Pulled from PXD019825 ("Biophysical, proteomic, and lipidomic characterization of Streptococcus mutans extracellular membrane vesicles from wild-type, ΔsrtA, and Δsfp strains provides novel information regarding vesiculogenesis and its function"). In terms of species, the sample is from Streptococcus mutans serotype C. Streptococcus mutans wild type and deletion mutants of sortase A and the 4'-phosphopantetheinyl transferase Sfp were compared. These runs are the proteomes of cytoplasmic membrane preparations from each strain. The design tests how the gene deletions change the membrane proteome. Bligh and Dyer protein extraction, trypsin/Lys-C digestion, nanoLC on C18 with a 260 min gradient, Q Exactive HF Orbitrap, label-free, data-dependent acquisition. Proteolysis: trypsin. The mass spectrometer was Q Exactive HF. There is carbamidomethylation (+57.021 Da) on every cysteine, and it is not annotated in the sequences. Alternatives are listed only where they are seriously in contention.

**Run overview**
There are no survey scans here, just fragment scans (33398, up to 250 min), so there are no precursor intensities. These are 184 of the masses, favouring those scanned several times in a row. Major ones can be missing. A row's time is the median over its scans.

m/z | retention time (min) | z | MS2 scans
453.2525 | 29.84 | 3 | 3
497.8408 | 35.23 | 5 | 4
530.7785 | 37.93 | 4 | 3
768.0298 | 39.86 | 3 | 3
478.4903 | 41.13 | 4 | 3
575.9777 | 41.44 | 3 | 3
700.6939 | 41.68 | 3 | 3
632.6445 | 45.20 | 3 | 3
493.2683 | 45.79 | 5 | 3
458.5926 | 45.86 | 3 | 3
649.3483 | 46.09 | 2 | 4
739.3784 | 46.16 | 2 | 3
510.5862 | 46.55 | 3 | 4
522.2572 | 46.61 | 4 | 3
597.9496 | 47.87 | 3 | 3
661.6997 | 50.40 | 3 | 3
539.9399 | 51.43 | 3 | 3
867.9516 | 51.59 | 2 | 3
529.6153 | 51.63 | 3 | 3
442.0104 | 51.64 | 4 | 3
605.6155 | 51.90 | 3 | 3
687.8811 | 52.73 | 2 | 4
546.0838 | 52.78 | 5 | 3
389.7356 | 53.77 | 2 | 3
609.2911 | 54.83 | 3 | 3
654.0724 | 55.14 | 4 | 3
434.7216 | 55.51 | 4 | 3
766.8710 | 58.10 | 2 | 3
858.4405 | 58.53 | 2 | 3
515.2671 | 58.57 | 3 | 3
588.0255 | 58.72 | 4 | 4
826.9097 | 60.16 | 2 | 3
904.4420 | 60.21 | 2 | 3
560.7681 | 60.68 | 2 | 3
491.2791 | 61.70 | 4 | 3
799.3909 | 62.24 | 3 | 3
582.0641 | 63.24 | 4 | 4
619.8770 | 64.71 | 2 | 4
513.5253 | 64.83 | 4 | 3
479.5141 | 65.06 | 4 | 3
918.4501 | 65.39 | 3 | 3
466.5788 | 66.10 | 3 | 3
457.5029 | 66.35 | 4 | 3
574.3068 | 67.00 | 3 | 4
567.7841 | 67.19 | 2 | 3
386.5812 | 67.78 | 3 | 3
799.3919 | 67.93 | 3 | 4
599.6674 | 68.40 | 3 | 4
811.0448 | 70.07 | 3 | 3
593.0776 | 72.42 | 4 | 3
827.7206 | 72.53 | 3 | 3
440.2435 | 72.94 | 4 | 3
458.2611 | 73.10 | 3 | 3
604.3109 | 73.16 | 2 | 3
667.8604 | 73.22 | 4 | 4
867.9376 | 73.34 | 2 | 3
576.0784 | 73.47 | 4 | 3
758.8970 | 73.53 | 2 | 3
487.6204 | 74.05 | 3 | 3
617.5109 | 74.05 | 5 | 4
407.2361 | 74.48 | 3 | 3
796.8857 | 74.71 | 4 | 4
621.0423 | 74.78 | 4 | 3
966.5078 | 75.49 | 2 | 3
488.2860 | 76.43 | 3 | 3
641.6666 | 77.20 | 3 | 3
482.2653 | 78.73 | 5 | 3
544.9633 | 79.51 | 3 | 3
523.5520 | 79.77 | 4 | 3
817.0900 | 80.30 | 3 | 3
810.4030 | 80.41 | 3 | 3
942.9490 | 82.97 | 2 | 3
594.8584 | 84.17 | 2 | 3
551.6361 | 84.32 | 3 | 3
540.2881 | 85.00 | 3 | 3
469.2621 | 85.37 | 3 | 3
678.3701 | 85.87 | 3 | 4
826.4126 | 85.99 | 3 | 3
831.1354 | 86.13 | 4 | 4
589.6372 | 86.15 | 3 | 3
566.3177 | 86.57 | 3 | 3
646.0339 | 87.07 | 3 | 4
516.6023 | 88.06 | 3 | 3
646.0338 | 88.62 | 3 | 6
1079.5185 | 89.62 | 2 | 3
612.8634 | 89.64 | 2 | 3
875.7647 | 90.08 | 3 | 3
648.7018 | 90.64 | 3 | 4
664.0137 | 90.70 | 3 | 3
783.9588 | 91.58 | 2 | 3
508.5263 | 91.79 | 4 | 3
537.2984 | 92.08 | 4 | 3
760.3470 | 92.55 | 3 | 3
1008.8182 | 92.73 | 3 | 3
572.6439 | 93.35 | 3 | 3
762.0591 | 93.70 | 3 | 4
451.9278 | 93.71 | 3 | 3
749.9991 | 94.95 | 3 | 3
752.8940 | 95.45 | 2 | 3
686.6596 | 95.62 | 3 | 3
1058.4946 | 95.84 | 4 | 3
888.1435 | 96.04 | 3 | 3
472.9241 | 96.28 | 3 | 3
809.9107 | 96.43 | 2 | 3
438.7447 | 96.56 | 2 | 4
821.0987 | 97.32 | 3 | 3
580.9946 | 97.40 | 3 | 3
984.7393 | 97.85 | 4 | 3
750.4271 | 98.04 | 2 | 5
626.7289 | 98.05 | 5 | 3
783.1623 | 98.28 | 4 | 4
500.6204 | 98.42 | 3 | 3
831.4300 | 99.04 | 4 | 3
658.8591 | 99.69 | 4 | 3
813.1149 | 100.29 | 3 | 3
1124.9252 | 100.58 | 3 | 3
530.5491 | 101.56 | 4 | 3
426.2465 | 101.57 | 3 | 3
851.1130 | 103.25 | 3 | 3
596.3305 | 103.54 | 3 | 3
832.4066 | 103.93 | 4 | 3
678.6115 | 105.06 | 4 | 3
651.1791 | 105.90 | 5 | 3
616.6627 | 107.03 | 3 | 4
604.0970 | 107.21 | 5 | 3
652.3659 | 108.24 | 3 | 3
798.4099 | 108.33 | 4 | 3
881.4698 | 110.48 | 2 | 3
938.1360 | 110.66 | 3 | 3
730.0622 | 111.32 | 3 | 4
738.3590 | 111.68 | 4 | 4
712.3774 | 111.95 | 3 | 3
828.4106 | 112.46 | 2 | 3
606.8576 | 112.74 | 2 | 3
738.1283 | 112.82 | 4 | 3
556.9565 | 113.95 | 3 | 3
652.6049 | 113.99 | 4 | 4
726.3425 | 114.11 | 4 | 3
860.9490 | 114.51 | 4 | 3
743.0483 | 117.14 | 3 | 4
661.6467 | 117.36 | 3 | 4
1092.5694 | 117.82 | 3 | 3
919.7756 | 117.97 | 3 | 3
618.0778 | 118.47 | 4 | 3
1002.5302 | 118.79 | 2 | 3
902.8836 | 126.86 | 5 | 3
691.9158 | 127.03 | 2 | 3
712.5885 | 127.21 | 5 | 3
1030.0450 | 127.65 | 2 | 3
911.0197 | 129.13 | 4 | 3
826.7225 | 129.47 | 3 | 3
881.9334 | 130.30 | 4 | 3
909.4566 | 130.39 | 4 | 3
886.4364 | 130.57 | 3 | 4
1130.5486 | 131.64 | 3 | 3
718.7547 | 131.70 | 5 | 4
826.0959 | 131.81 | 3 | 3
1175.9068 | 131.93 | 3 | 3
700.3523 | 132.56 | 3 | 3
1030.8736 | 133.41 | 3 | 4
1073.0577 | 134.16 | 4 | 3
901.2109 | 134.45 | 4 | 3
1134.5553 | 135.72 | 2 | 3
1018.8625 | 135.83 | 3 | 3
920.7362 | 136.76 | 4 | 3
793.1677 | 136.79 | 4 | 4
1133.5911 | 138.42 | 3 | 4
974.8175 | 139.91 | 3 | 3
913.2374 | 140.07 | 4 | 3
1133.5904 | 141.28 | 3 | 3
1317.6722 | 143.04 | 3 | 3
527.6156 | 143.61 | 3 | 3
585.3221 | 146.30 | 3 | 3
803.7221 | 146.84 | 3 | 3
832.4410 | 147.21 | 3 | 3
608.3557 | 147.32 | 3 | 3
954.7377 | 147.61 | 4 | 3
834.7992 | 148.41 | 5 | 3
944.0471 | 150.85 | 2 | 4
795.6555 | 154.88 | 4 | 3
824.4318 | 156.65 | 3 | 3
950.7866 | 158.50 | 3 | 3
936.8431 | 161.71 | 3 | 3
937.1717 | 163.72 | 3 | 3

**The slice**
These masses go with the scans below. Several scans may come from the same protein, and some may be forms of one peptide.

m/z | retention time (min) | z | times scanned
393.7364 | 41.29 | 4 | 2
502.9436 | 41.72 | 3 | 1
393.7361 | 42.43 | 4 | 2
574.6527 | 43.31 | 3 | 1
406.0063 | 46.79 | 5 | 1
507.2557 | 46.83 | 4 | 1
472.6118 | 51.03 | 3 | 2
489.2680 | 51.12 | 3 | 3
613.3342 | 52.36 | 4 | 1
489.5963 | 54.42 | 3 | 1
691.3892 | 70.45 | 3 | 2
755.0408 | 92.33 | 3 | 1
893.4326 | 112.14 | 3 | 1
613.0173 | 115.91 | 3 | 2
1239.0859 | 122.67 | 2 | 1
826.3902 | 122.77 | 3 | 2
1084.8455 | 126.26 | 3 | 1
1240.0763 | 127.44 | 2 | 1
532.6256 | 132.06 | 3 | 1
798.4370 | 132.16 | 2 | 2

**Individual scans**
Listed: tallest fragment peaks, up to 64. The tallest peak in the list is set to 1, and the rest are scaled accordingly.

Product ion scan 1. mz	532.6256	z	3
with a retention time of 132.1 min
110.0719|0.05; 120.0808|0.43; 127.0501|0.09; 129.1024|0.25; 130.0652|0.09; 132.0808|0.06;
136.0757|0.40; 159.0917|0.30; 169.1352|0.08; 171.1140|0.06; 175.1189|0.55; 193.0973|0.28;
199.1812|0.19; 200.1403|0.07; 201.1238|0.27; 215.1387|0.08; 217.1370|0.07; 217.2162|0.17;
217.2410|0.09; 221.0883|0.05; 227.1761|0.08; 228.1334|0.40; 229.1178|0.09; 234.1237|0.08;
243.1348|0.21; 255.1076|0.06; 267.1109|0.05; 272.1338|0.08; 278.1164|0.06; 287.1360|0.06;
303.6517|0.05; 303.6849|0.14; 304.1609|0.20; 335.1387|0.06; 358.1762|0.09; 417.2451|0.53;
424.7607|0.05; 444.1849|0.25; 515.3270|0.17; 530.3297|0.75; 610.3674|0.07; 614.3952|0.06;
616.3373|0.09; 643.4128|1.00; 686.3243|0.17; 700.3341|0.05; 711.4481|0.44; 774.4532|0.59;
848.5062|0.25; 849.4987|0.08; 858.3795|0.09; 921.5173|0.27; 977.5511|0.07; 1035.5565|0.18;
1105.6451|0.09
Fragment assignments:
120.0808,Imm-F
136.0757,Imm-Y
171.1140,int. GI
175.1189,y1
199.1812,int. IL-CO
200.1403,a3
215.1387,int. LE-CO
227.1761,int. IL
228.1334,b3
243.1348,int. LE
287.1360,y2-NH3
304.1609,y2
417.2451,y3
530.3297,y4
643.4128,y5
774.4532,y6
921.5173,y7
1035.5565,y8
Candidate sequences:
1. GGILGYNFMLLLER (0.99)
Probable co-eluting peptide: GDDRIWDILEEVIKEHPVLLNR/5 at m/z 532.69, with b4 444.1849, y4 515.3270, y5 614.3952, y6 711.4481, y7 848.5062, y8 977.5511, y9 1105.6451

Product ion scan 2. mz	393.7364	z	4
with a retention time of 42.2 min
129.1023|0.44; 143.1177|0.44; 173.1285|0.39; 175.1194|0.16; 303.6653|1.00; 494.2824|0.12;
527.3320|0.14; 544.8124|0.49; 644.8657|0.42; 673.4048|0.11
Fragment assignments:
143.1177,a2
175.1194,y1
494.2824,y9 2+
544.8124,y10 2+
644.8657,y12 2+
Candidate sequences:
1. LGLSLTGTGKELARR (0.90)

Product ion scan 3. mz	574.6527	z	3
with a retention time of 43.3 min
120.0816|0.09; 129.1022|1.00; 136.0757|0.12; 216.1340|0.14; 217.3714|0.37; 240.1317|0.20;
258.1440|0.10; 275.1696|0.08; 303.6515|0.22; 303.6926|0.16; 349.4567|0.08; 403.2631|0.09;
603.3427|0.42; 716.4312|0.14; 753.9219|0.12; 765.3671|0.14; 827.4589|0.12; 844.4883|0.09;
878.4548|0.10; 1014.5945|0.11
Fragment assignments:
129.1022,y1-H2O
136.0757,Imm-Y
216.1340,b2
258.1440,y2-NH3
275.1696,y2
403.2631,y3
603.3427,y5
716.4312,y6
753.9219,y13 2+
765.3671,b7
827.4589,y7-NH3
844.4883,y7
878.4548,b8
1014.5945,y9
Candidate sequences:
1. SKLSEYGLQLAEKQK (0.99)

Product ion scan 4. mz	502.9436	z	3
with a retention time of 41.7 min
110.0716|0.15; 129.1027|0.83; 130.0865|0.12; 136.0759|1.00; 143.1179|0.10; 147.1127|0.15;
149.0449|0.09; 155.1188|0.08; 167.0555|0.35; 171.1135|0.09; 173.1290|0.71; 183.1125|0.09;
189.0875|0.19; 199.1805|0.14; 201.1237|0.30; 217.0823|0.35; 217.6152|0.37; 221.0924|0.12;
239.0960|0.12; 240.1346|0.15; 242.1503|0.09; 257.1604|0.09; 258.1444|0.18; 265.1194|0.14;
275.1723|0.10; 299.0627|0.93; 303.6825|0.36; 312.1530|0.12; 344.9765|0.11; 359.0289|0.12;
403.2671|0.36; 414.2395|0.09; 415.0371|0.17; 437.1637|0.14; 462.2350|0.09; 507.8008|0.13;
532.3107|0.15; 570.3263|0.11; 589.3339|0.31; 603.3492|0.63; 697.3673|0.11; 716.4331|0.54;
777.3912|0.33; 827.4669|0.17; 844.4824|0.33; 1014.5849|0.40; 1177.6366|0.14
Relative to scan 3, this peptide measures about 215.13 Da lighter. The peaks in common include scan 3's y2, y3, y5, y6, y7 and y9.
Fragment assignments:
129.1027,y1-H2O
130.0865,y1-NH3
136.0759,Imm-Y
143.1179,int. GL-CO
147.1127,y1
171.1135,int. GL
173.1290,a2
183.1125,b2-H2O
189.0875,int. SE-CO
201.1237,b2
217.0823,int. SE
221.0924,int. YG
242.1503,int. LQ
257.1604,y2-H2O
258.1444,y2-NH3
275.1723,y2
312.1530,b3-H2O
403.2671,y3
414.2395,y7-NH3 2+
462.2350,int. YGLQ
507.8008,y9 2+
532.3107,y4
589.3339,y10 2+
603.3492,y5
697.3673,y12 2+
716.4331,y6
827.4669,y7-NH3
844.4824,y7
1014.5849,y9
Candidate sequences:
1. LSEYGLQLAEKQK (0.99)

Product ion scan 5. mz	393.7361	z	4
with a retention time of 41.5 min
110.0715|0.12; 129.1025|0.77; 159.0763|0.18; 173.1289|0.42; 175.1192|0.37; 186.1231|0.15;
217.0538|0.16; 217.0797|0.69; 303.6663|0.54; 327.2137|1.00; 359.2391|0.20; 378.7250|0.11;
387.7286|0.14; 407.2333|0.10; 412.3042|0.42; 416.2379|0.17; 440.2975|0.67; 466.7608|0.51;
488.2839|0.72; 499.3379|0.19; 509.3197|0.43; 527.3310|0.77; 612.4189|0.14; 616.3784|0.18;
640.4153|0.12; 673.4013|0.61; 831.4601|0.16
Fragment assignments:
159.0763,int. TG
175.1192,y1
186.1231,int. GK
327.2137,b3
359.2391,y3
378.7250,y7-H2O 2+
387.7286,y7 2+
407.2333,y8-H2O 2+
412.3042,a4
416.2379,y8 2+
440.2975,b4
466.7608,y9 2+
488.2839,y4
499.3379,a5
509.3197,b5-H2O
527.3310,b5
612.4189,a6
616.3784,y5
640.4153,b6
673.4013,y6
831.4601,y8
Candidate sequences:
1. RLGLSLTGTGKELAR (0.99)

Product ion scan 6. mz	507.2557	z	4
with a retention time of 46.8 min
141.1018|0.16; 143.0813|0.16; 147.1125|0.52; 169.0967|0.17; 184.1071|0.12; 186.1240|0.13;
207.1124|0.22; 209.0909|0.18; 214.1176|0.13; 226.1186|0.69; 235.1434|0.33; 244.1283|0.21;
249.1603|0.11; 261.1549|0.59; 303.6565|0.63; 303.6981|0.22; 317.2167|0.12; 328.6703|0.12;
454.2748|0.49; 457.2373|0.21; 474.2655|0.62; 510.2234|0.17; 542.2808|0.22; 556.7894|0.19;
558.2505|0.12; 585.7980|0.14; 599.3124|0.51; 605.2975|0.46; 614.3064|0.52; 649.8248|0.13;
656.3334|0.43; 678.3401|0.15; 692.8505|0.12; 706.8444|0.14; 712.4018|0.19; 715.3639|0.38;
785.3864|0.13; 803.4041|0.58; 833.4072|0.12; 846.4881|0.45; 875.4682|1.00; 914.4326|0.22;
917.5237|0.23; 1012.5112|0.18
Fragment assignments:
147.1125,y1
226.1186,b2-H2O
244.1283,b2
317.2167,y3
328.6703,y6 2+
454.2748,y4
558.2505,b6
656.3334,y6
785.3864,y7-H2O
803.4041,y7
833.4072,b8
914.4326,y8-NH3
1012.5112,y9-H2O
Candidate sequences:
1. DKGAGEFKYVQFSDHGIK (0.90)

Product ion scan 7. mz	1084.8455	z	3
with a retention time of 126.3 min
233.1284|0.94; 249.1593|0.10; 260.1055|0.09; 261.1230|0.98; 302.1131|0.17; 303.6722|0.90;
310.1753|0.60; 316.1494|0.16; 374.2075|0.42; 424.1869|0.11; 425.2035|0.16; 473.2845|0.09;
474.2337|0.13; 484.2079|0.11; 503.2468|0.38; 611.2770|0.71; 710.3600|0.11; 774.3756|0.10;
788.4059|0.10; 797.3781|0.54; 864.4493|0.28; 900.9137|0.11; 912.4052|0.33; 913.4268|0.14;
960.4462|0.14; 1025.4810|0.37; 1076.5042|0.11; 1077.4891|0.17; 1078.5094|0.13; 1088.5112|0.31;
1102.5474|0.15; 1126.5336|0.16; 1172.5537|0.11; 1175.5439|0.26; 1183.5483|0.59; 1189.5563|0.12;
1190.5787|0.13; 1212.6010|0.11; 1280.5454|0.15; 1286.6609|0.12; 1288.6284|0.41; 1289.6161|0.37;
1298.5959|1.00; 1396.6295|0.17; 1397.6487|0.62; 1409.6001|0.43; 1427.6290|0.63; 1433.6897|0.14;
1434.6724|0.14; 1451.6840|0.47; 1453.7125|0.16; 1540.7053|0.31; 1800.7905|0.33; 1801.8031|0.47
Fragment assignments:
233.1284,int. YP-CO
261.1230,int. YP
302.1131,int. DW
310.1753,y2
316.1494,b3
374.2075,int. IYP
424.1869,int. YPY
425.2035,y3
503.2468,int. PYLE
611.2770,y4
774.3756,b7
797.3781,y6
900.9137,y15 2+
912.4052,y7
960.4462,b8
1025.4810,y8
1078.5094,parent-H2O 3+
1088.5112,b9
1126.5336,y9
1175.5439,b10
1183.5483,y10
1288.6284,b11
1298.5959,y11
1409.6001,y12-H2O
1427.6290,y12
1433.6897,b12-H2O
1434.6724,b12-NH3
1451.6840,b12
1540.7053,y13
Candidate sequences:
1. LSDWSGKWQSIYPYLEN(+0.98)GTLDSVWDYK via the M+1 peak (0.90)

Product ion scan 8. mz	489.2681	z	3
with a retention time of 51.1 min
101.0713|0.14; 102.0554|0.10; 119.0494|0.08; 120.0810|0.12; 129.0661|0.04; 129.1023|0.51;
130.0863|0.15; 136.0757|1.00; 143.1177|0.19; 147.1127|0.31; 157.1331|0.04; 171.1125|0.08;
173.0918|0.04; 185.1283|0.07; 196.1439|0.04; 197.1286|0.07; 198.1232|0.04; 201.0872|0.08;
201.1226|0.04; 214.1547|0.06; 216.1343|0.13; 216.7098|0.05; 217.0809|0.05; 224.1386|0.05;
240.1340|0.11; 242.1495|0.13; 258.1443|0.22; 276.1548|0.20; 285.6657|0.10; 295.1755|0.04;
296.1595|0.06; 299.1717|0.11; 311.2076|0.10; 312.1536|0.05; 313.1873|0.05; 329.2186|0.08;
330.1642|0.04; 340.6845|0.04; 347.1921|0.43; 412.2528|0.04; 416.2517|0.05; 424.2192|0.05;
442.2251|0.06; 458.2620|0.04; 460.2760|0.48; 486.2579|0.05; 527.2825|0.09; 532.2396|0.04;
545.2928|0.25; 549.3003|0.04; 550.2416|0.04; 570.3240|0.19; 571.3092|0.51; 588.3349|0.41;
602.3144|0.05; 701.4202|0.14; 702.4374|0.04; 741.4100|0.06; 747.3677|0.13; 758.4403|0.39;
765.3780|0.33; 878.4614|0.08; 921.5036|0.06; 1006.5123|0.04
Compared with scan 3, this peptide measures about 256.15 Da lighter. Shared peaks include scan 3's b2, b7 and b8. Moved by the same mass: that scan's y3 to 147.1127 (y1 here), y5 to 347.1921 (y3 here), y6 to 460.2760 (y4 here), y7 to 588.3349 (y5 here), y9 to 758.4403 (y7 here).
Fragment assignments:
101.0713,Imm-Q
102.0554,Imm-E
129.1023,y1-H2O
130.0863,y1-NH3
136.0757,Imm-Y
143.1177,int. GL-CO
147.1127,y1
157.1331,int. LA-CO
171.1125,int. GL
173.0918,int. AE-CO
185.1283,int. LA
198.1232,b2-H2O
201.0872,int. AE
201.1226,int. LS
214.1547,int. LQ-CO
216.1343,b2
217.0809,int. SE
242.1495,int. LQ
258.1443,y2-H2O
276.1548,y2
285.6657,y5-H2O 2+
299.1717,int. GLQ
311.2076,b3-H2O
313.1873,int. QLA
329.2186,b3
330.1642,y3-NH3
347.1921,y3
412.2528,int. GLQL
416.2517,b4
458.2620,int. KLSE
460.2760,y4
527.2825,b5-H2O
545.2928,b5
570.3240,y5-H2O
571.3092,y5-NH3
588.3349,y5
701.4202,y6
741.4100,y7-NH3
747.3677,b7-H2O
758.4403,y7
765.3780,b7
878.4614,b8
921.5036,y8
1006.5123,b9
Candidate sequences:
1. SKLSEYGLQLAEK (0.99)

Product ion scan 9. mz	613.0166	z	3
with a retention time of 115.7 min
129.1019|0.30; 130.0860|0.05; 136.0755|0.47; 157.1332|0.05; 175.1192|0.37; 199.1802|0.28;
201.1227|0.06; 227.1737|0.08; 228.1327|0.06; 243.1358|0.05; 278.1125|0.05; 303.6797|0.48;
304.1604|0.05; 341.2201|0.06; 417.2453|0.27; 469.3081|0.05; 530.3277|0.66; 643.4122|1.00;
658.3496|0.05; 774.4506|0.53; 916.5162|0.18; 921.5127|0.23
Compared with scan 1, this peptide measures about 241.17 Da heavier. Shared peaks include that scan's y1, y2, y3, y4, y5, y6 and y7. Moved by the same mass: that scan's b3 to 469.3081 (b5 here).
Fragment assignments:
136.0755,Imm-Y
175.1192,y1
199.1802,int. IL-CO
227.1737,int. IL
228.1327,int. GGI
278.1125,int. YN
304.1604,y2
417.2453,y3
469.3081,b5
530.3277,y4
643.4122,y5
774.4506,y6
916.5162,b9
921.5127,y7
Candidate sequences:
1. IKGGILGYNFMLLLER (0.98)

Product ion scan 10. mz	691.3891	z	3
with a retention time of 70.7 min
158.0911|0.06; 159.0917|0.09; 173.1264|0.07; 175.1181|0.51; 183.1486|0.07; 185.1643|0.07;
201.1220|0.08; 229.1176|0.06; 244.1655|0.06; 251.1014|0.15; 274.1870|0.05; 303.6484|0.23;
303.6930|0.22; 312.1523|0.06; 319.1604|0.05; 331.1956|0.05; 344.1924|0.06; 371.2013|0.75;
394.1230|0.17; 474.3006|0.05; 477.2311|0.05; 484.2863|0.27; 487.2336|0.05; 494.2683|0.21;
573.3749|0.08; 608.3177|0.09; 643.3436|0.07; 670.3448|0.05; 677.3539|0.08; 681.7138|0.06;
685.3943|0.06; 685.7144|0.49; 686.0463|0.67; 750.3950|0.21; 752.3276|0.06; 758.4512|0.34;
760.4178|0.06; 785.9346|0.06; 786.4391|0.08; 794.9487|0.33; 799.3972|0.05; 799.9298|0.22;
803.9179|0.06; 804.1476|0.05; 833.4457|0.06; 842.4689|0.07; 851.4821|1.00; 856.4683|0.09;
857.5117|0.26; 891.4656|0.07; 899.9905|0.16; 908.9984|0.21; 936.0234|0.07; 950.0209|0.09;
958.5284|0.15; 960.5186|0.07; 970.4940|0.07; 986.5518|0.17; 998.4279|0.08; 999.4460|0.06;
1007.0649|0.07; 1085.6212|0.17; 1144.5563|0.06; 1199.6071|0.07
Fragment assignments:
158.0911,y1-NH3
173.1264,int. IS-CO
175.1181,y1
201.1220,int. IS
229.1176,int. DI
251.1014,int. SY
274.1870,y2
344.1924,y3-NH3
371.2013,b3
474.3006,y4
484.2863,b4
494.2683,b8 2+
573.3749,y5
608.3177,b10 2+
677.3539,b12-H2O 2+
685.3943,parent-H2O 3+
685.7144,parent-NH3 3+
686.0463,parent-NH3 3+ isotope
750.3950,b13 2+
758.4512,y7
785.9346,y14-H2O 2+
786.4391,y14-NH3 2+
794.9487,y14 2+
799.9298,b14 2+
842.4689,y15-H2O 2+
851.4821,y15 2+
856.4683,b15 2+
857.5117,y8
891.4656,b16-NH3 2+
899.9905,b16 2+
908.9984,y16 2+
950.0209,y17-NH3 2+
958.5284,y17 2+
970.4940,b8-NH3
986.5518,y9
1085.6212,y10
Candidate sequences:
1. RVDIPSYRVEVGQVISVR (0.99)

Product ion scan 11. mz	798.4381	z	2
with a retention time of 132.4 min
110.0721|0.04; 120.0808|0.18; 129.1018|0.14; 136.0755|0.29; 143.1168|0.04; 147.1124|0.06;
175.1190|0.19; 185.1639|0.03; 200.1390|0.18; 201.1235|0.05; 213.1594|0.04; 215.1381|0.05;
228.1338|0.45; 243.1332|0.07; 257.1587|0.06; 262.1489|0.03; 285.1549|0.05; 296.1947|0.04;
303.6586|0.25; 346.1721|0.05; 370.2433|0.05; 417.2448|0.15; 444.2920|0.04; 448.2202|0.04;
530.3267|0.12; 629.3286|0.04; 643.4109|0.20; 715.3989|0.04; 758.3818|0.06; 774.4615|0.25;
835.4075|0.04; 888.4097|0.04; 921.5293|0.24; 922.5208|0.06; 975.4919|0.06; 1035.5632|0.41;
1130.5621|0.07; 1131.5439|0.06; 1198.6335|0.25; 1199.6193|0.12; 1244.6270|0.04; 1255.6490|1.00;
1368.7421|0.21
Same neutral mass as scan 1, at another charge and at about the same time. The peaks in common include that scan's b3, y1, y3, y4, y5, y6, y7 and y8.
Fragment assignments:
120.0808,Imm-F
136.0755,Imm-Y
175.1190,y1
200.1390,a3
215.1381,int. LE-CO
228.1338,b3
243.1332,int. LE
417.2448,y3
448.2202,int. LGYN
530.3267,y4
643.4109,y5
774.4615,y6
921.5293,y7
1035.5632,y8
1198.6335,y9
1255.6490,y10
1368.7421,y11
Candidate sequences:
1. GGILGYNFMLLLER (0.99)

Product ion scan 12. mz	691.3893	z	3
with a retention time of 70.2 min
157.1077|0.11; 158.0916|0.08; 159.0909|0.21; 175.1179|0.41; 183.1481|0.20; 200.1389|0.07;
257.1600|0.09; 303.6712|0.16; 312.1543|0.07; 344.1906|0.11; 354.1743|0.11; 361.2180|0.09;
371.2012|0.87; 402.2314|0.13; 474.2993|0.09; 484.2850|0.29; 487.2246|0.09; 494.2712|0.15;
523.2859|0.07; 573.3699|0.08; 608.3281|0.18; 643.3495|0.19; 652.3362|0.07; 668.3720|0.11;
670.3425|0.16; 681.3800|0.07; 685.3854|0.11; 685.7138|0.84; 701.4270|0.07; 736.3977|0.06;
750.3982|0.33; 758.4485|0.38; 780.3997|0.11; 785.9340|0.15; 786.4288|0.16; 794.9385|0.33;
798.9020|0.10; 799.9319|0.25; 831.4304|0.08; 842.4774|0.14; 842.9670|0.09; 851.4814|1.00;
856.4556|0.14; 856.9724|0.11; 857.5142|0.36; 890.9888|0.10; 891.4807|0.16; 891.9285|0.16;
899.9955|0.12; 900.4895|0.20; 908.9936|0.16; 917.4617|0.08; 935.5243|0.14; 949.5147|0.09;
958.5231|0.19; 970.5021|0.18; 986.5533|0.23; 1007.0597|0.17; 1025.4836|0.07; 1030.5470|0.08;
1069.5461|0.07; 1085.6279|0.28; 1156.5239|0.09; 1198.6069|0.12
The same precursor as scan 10. Shared peaks include that scan's y7, y8, y9, y10, y14 2+, y15 2+, y16 2+ and y17 2+.
Fragment assignments:
157.1077,y1-H2O
158.0916,y1-NH3
175.1179,y1
257.1600,y2-NH3
344.1906,y3-NH3
354.1743,b3-NH3
361.2180,y3
371.2012,b3
474.2993,y4
484.2850,b4
494.2712,b8 2+
573.3699,y5
608.3281,b10 2+
668.3720,b6
685.3854,parent-H2O 3+
685.7138,parent-NH3 3+
701.4270,y6
750.3982,b13 2+
758.4485,y7
785.9340,y14-H2O 2+
786.4288,y14-NH3 2+
794.9385,y14 2+
799.9319,b14 2+
831.4304,b7
842.4774,y15-H2O 2+
842.9670,y15-NH3 2+
851.4814,y15 2+
857.5142,y8
890.9888,b16-H2O 2+
891.4807,b16-NH3 2+
899.9955,b16 2+
900.4895,y16-NH3 2+
908.9936,y16 2+
949.5147,b17 2+
958.5231,y17 2+
970.5021,b8-NH3
986.5533,y9
1085.6279,y10
1198.6069,b10-NH3
Candidate sequences:
1. RVDIPSYRVEVGQVISVR (0.99)

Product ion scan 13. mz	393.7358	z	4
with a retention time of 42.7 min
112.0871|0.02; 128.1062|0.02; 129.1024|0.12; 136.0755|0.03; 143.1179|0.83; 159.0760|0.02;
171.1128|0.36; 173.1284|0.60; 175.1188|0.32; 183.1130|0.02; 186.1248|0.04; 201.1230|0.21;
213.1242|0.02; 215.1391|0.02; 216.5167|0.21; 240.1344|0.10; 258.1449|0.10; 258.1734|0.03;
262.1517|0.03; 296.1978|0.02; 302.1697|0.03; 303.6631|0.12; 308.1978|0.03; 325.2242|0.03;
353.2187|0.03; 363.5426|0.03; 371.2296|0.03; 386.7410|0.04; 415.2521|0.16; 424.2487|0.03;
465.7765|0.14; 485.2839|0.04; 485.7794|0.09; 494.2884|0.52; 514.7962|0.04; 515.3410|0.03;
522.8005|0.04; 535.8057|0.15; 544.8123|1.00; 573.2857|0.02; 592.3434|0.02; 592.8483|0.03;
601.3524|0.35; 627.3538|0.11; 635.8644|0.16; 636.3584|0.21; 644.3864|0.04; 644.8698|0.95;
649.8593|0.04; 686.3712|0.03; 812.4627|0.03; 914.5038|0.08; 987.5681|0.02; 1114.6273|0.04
Same precursor as scan 2. The peaks in common include scan 2's y1, y9 2+, y10 2+ and y12 2+.
Fragment assignments:
112.0871,Imm-R-NH3
143.1179,a2
159.0760,int. TG
171.1128,b2
173.1284,int. LS-CO
175.1188,y1
183.1130,int. LS-H2O
186.1248,int. GK
201.1230,int. LS
215.1391,int. LT
240.1344,int. KE-H2O
258.1449,int. KE
258.1734,y4 2+
302.1697,int. SLT
353.2187,b4-H2O
363.5426,y10 3+
371.2296,b4
386.7410,y6 2+
415.2521,y7 2+
465.7765,y8 2+
485.2839,y9-H2O 2+
485.7794,y9-NH3 2+
494.2884,y9 2+
515.3410,y4
535.8057,y10-H2O 2+
544.8123,y10 2+
592.3434,y11-H2O 2+
592.8483,y11-H2O 2+ isotope
601.3524,y11 2+
627.3538,y5-NH3
635.8644,y12-H2O 2+
636.3584,y12-NH3 2+
644.3864,y5
644.8698,y12 2+
987.5681,y9
Candidate sequences:
1. LGLSLTGTGKELARR (0.99)

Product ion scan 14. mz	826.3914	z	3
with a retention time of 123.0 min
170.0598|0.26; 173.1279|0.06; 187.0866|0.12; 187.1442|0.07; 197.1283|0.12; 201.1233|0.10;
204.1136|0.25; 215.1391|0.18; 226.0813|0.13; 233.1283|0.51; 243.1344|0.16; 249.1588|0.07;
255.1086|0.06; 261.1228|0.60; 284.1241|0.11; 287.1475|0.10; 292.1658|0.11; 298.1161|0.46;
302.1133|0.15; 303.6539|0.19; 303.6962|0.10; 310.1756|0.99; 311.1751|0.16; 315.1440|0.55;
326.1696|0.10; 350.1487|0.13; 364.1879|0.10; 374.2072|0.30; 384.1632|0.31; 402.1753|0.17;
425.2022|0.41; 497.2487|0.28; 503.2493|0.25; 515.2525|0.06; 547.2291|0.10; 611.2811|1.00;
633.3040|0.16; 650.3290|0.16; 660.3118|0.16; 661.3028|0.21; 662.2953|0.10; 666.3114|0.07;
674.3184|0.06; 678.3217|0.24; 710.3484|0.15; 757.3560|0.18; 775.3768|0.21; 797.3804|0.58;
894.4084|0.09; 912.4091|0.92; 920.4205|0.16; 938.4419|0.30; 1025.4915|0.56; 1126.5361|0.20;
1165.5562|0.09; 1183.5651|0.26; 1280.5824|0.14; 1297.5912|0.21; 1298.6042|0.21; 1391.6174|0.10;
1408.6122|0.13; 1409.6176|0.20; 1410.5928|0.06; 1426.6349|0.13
Fragment assignments:
173.1279,int. SI-CO
187.1442,int. TL-CO
197.1283,int. TL-H2O
201.1233,int. SI
215.1391,int. TL
233.1283,int. YP-CO
243.1344,int. LE
261.1228,int. YP
287.1475,a2
292.1658,y2-H2O
298.1161,b2-NH3
302.1133,int. WD
310.1756,y2
315.1440,b2
364.1879,int. SIY
374.2072,int. IYP
384.1632,b3-H2O
402.1753,b3
425.2022,y3
497.2487,b4-H2O
503.2493,int. PYLE
611.2811,y4
650.3290,a5
660.3118,b5-H2O
661.3028,b5-NH3
678.3217,b5
710.3484,y5
757.3560,b6-H2O
775.3768,b6
797.3804,y6
912.4091,y7
920.4205,b7-H2O
938.4419,b7
1025.4915,y8
1126.5361,y9
1165.5562,y10-H2O
1183.5651,y10
1280.5824,y11-NH3
1297.5912,y11
1298.6042,y11 isotope
1409.6176,y12-NH3
1426.6349,y12
Candidate sequences:
1. WQSIYPYLENGTLDSVWDYK (0.99)

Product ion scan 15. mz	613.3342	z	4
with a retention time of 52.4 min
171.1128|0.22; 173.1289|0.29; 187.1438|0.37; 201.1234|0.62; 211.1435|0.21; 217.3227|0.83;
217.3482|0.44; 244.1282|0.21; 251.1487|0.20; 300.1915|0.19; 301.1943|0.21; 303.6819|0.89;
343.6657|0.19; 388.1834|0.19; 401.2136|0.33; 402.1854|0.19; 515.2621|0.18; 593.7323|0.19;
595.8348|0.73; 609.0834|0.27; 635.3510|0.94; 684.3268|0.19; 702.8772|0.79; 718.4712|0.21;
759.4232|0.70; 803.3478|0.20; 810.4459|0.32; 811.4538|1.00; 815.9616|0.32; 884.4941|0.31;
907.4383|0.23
Fragment assignments:
402.1854,b7-NH3 2+
515.2621,b9-NH3 2+
595.8348,y10 2+
635.3510,y5
702.8772,y12 2+
759.4232,y13 2+
803.3478,b7-NH3
815.9616,y14 2+
884.4941,y15 2+
Candidate sequences:
1. QFVNHGHILVDGKRVDIPSYR (0.90)

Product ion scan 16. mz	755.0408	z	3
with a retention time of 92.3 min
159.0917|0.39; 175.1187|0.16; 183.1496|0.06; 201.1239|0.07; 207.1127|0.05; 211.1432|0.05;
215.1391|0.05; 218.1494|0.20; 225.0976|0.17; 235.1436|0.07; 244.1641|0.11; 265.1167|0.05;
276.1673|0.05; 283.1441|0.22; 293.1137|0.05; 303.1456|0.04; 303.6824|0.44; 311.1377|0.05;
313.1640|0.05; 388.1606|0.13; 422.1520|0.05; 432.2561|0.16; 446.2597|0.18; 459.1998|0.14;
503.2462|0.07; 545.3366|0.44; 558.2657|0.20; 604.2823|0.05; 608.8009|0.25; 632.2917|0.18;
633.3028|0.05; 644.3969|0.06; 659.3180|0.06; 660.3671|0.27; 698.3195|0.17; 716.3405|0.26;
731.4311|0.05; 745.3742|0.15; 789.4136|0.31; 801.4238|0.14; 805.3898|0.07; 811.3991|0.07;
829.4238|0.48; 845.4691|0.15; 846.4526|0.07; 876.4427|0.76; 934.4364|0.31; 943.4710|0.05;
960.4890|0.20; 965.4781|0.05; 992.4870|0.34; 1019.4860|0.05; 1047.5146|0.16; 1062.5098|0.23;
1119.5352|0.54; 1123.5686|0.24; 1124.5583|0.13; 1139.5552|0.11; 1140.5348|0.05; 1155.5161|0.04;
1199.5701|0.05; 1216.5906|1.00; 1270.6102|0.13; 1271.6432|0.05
Fragment assignments:
201.1239,y2-NH3
218.1494,y2
225.0976,b2
388.1606,b3
446.2597,y4
459.1998,b4
545.3366,y5
558.2657,b5
644.3969,y6
659.3180,b6
698.3195,b7-H2O
716.3405,b7
731.4311,y7
801.4238,a8
811.3991,b8-H2O
829.4238,b8
845.4691,y8
943.4710,y9-NH3
960.4890,y9
992.4870,b9
1123.5686,y10
1139.5552,b10
1270.6102,y11
Candidate sequences:
1. SHYAVTGLYFYDNSVVDIAK via the M+1 peak (0.90)

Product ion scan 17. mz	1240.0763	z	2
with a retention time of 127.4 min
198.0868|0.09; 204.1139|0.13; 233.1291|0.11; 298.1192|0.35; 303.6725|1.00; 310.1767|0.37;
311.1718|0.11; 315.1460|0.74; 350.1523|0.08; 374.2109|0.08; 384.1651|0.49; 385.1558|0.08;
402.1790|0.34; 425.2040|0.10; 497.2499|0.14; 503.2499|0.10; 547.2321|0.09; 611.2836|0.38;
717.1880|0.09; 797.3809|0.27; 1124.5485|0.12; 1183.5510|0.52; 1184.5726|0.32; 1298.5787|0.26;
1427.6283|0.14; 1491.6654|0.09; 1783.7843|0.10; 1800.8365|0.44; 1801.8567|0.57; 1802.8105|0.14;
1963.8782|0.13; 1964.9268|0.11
Fragment assignments:
298.1192,b2-NH3
310.1767,y2
315.1460,b2
374.2109,int. IYP
384.1651,b3-H2O
385.1558,b3-NH3
402.1790,b3
425.2040,y3
497.2499,b4-H2O
503.2499,int. PYLE
611.2836,y4
797.3809,y6
1183.5510,y10
1298.5787,y11
1427.6283,y12
1783.7843,y15-NH3
1800.8365,y15
1963.8782,y16
Candidate sequences:
1. WQSIYPYLEN(+0.98)GTLDSVWDYK via the M+1 peak (0.90)

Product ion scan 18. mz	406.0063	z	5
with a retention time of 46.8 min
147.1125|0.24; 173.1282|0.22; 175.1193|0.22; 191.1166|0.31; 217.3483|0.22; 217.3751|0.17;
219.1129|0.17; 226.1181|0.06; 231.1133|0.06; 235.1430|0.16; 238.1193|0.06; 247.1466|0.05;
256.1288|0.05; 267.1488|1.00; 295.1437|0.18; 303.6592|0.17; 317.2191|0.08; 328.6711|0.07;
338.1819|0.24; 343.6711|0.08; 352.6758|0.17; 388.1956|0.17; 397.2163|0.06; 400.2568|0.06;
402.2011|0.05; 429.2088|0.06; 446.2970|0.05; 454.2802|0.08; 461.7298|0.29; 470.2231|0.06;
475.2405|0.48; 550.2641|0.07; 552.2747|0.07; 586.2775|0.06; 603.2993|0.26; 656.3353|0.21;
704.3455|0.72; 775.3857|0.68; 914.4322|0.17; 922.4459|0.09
The same neutral mass as scan 6, in a different charge state and at about the same time. Shared peaks include that scan's y1, y3, y4, y6 and y6 2+.
Fragment assignments:
147.1125,y1
226.1181,b2-H2O
317.2191,y3
328.6711,y6 2+
402.2011,y7 2+
429.2088,b5
454.2802,y4
552.2747,y14 3+
603.2993,b11-H2O 2+
656.3353,y6
914.4322,y8-NH3
Candidate sequences:
1. DKGAGEFKYVQFSDHGIK (0.90)
Probable co-eluting peptide: FFFATQHYR/3 at m/z 406.20, with y1 175.1193, b2 295.1437, y2 338.1819, y3 475.2405, y5 704.3455, y6 775.3857, y7 922.4459

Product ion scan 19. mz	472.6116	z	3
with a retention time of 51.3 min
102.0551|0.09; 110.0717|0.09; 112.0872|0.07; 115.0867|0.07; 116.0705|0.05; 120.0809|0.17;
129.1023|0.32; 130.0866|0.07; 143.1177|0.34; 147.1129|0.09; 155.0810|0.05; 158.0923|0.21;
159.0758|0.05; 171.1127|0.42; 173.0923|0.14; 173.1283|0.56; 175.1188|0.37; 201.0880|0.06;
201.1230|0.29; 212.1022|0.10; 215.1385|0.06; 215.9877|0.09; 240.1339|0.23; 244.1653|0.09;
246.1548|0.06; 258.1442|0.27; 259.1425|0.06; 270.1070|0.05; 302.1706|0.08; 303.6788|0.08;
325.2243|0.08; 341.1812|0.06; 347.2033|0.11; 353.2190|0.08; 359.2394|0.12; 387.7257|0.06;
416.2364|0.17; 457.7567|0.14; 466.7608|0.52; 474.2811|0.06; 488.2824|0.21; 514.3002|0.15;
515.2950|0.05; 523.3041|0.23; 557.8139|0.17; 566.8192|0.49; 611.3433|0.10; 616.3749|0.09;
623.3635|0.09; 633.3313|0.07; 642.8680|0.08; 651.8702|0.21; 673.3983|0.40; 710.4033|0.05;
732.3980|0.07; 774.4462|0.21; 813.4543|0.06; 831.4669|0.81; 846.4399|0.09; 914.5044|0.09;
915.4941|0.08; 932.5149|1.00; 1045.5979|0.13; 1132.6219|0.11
Relative to scan 13, this peptide measures about 156.10 Da lighter. The peaks in common include scan 13's b2 and y1. Shifted by that mass, divided by the ion's charge: that scan's y4 to 359.2394 (y3 here), y5 to 488.2824 (y4 here), y8 2+ to 387.7257 (y7 2+ here), y9 to 831.4669 (y8 here), y9 2+ to 416.2364 (y8 2+ here).
Fragment assignments:
102.0551,Imm-E
112.0872,Imm-R-NH3
143.1177,a2
158.0923,y1-NH3
159.0758,int. TG
171.1127,b2
173.1283,int. LS-CO
175.1188,y1
201.1230,int. LS
215.1385,int. LT
240.1339,int. KE-H2O
246.1548,y2
258.1442,int. KE
302.1706,int. SLT
353.2190,b4-H2O
359.2394,y3
387.7257,y7 2+
416.2364,y8 2+
457.7567,y9-H2O 2+
466.7608,y9 2+
488.2824,y4
514.3002,y10-H2O 2+
523.3041,y10 2+
557.8139,y11-H2O 2+
566.8192,y11 2+
616.3749,y5
623.3635,y12 2+
642.8680,y13-H2O 2+
651.8702,y13 2+
673.3983,y6
774.4462,y7
813.4543,y8-H2O
831.4669,y8
914.5044,y9-H2O
915.4941,y9-NH3
932.5149,y9
1045.5979,y10
1132.6219,y11
Candidate sequences:
1. LGLSLTGTGKELAR (0.99)

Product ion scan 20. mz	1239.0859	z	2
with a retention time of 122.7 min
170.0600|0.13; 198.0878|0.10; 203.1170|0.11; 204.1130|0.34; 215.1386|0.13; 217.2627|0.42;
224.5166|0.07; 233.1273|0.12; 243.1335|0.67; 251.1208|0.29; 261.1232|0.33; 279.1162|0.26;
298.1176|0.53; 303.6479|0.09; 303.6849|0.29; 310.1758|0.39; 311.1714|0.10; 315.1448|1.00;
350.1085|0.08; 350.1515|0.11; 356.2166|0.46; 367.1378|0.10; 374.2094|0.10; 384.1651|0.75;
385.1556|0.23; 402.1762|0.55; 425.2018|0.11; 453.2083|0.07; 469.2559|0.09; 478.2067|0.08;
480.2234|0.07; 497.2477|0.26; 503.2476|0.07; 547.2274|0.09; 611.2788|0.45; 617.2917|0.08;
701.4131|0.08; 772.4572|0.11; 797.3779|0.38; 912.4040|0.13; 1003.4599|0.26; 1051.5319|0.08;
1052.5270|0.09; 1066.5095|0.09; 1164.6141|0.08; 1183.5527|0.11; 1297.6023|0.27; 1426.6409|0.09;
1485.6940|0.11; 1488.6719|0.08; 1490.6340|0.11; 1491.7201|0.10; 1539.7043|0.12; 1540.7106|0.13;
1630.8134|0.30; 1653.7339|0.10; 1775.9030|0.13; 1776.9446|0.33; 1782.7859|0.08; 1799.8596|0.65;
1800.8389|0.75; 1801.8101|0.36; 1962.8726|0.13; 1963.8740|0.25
The same neutral mass as scan 14, in a different charge state and at about the same time. Recurring here: scan 14's y2, y3, y4, y6, y7, y10, y11 and y12.
Fragment assignments:
215.1386,int. TL
233.1273,int. YP-CO
243.1335,int. LE
261.1232,int. YP
298.1176,b2-NH3
310.1758,y2
315.1448,b2
374.2094,int. IYP
384.1651,b3-H2O
385.1556,b3-NH3
402.1762,b3
425.2018,y3
497.2477,b4-H2O
503.2476,int. PYLE
611.2788,y4
617.2917,int. PYLEN
797.3779,y6
912.4040,y7
1051.5319,b8
1052.5270,b8 isotope
1183.5527,y10
1297.6023,y11
1426.6409,y12
1539.7043,y13
1540.7106,y13 isotope
1799.8596,y15
Candidate sequences:
1. WQSIYPYLENGTLDSVWDYK (0.99)

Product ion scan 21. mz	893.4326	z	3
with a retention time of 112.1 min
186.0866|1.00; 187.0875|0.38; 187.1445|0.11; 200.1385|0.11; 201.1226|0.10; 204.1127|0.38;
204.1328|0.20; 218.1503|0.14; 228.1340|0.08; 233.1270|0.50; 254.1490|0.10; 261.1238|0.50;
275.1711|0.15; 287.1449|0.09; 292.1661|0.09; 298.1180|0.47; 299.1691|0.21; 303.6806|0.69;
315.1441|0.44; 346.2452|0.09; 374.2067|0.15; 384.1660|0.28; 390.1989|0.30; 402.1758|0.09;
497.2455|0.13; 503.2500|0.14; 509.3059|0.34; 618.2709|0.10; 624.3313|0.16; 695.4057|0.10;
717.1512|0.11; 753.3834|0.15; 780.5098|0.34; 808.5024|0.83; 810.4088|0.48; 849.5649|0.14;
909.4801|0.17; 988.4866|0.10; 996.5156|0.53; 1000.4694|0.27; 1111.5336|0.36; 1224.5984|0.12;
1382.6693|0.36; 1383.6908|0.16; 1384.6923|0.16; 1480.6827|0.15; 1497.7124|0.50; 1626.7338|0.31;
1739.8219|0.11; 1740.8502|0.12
Fragment assignments:
200.1385,y2-H2O
201.1226,y2-NH3
218.1503,y2
233.1270,int. YP-CO
261.1238,int. YP
287.1449,a2
292.1661,int. YK
298.1180,b2-NH3
315.1441,b2
346.2452,y3
374.2067,int. IYP
384.1660,b3-H2O
402.1758,b3
497.2455,b4-H2O
503.2500,int. PYLE
509.3059,y4
618.2709,int. PYLEN(+0.98)
624.3313,y5
810.4088,y6
909.4801,y7
996.5156,y8
1000.4694,y17 2+
1111.5336,y9
1224.5984,y10
1382.6693,y12
1480.6827,y13-NH3
1497.7124,y13
1626.7338,y14
1739.8219,y15
Candidate sequences:
1. WQSIYPYLEN(+0.98)GTLDSVWDYKAK via the M+1 peak (0.90)

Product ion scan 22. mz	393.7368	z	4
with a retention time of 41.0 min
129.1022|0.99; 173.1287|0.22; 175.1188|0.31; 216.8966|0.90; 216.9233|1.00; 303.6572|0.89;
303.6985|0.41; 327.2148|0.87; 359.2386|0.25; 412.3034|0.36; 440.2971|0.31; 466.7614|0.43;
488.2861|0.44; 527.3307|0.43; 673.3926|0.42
The same precursor as scan 5. Recurring here: that scan's b3, b4, b5, y1, y3, y4, y6 and y9 2+.
Fragment assignments:
175.1188,y1
327.2148,b3
359.2386,y3
412.3034,a4
440.2971,b4
466.7614,y9 2+
488.2861,y4
527.3307,b5
673.3926,y6
Candidate sequences:
1. RLGLSLTGTGKELAR (0.99)

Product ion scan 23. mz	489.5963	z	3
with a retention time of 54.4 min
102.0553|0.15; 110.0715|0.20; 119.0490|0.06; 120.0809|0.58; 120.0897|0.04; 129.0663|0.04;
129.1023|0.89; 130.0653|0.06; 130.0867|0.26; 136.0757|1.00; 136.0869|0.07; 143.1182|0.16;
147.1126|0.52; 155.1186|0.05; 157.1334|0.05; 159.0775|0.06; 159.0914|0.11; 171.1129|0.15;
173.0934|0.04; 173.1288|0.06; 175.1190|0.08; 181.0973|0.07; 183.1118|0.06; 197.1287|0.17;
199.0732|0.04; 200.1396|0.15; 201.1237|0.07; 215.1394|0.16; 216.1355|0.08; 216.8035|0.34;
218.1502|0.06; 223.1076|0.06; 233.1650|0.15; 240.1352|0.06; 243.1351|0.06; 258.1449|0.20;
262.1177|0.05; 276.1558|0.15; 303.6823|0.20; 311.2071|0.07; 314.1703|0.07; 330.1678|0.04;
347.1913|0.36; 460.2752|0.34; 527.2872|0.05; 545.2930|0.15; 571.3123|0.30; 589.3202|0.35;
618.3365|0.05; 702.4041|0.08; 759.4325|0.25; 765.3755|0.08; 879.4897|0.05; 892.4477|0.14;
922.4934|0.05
Compared with scan 8, the neutral mass is about 0.98 Da heavier. The peaks in common include scan 8's b2, b5, b7, y1, y2, y3 and y4. Shifted by that mass: that scan's y5 to 589.3202, y6 to 702.4041, y7 to 759.4325, y8 to 922.4934.
Fragment assignments:
102.0553,Imm-E
129.1023,y1-H2O
130.0867,y1-NH3
136.0757,Imm-Y
143.1182,int. GL-CO
147.1126,y1
171.1129,int. GL
173.1288,int. LS-CO
183.1118,int. LS-H2O
201.1237,int. LS
215.1394,int. LQ(+0.98)-CO
216.1355,b2
243.1351,int. LQ(+0.98)
258.1449,y2-H2O
276.1558,y2
311.2071,b3-H2O
314.1703,int. Q(+0.98)LA
330.1678,y3-NH3
347.1913,y3
460.2752,y4
527.2872,b5-H2O
545.2930,b5
571.3123,y5-H2O
589.3202,y5
702.4041,y6
759.4325,y7
765.3755,b7
922.4934,y8
Candidate sequences:
1. SKLSEYGLQ(+0.98)LAEK (0.99)

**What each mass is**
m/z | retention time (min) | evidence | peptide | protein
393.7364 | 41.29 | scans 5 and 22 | RLGLSLTGTGKELAR | rpsD
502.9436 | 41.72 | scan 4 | LSEYGLQLAEKQK | rpsD
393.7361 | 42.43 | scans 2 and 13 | LGLSLTGTGKELARR | rpsD
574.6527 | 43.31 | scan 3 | SKLSEYGLQLAEKQK | rpsD
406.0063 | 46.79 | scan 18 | DKGAGEFKYVQFSDHGIK | Zinc ABC transporter substrate-binding protein AdcA (A0AAX1K462)
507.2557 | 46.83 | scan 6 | DKGAGEFKYVQFSDHGIK | Zinc ABC transporter substrate-binding protein AdcA (A0AAX1K462)
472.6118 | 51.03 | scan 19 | LGLSLTGTGKELAR | rpsD
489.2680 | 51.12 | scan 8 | SKLSEYGLQLAEK | rpsD
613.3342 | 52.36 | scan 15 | QFVNHGHILVDGKRVDIPSYR | rpsD
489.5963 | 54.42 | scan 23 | SKLSEYGLQ(+0.98)LAEK | rpsD
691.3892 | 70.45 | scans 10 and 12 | RVDIPSYRVEVGQVISVR | rpsD
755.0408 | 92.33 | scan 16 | SHYAVTGLYFYDNSVVDIAK via the M+1 peak | rmlA
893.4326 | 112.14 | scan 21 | WQSIYPYLEN(+0.98)GTLDSVWDYKAK via the M+1 peak | Zinc ABC transporter substrate-binding protein AdcA (A0AAX1K462)
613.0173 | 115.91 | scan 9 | IKGGILGYNFMLLLER | rpsD
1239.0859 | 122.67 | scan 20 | WQSIYPYLENGTLDSVWDYK | Zinc ABC transporter substrate-binding protein AdcA (A0AAX1K462)
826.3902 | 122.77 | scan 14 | WQSIYPYLENGTLDSVWDYK | Zinc ABC transporter substrate-binding protein AdcA (A0AAX1K462)
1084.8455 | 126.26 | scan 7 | LSDWSGKWQSIYPYLEN(+0.98)GTLDSVWDYK via the M+1 peak | Zinc ABC transporter substrate-binding protein AdcA (A0AAX1K462)
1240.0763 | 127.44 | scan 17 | WQSIYPYLEN(+0.98)GTLDSVWDYK via the M+1 peak | Zinc ABC transporter substrate-binding protein AdcA (A0AAX1K462)
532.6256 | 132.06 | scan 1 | GGILGYNFMLLLER | rpsD
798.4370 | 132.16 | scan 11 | GGILGYNFMLLLER | rpsD

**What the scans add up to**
- Scans 1, 2, 3, 4, 5, 8, 9, 10, 11, 12, 13, 15, 19, 22 and 23: 10 peptides of Small ribosomal subunit protein uS4 (rpsD, P59133). These scans cover residues 14-29, 42-56, 78-93 and 113-143 of its 203 residues.
- Scans 6, 7, 14, 17, 18, 20 and 21: 4 peptides of Zinc ABC transporter substrate-binding protein AdcA (IGS65_001820, A0AAX1K462). These scans cover residues 342-370 and 442-459 of its 505 residues.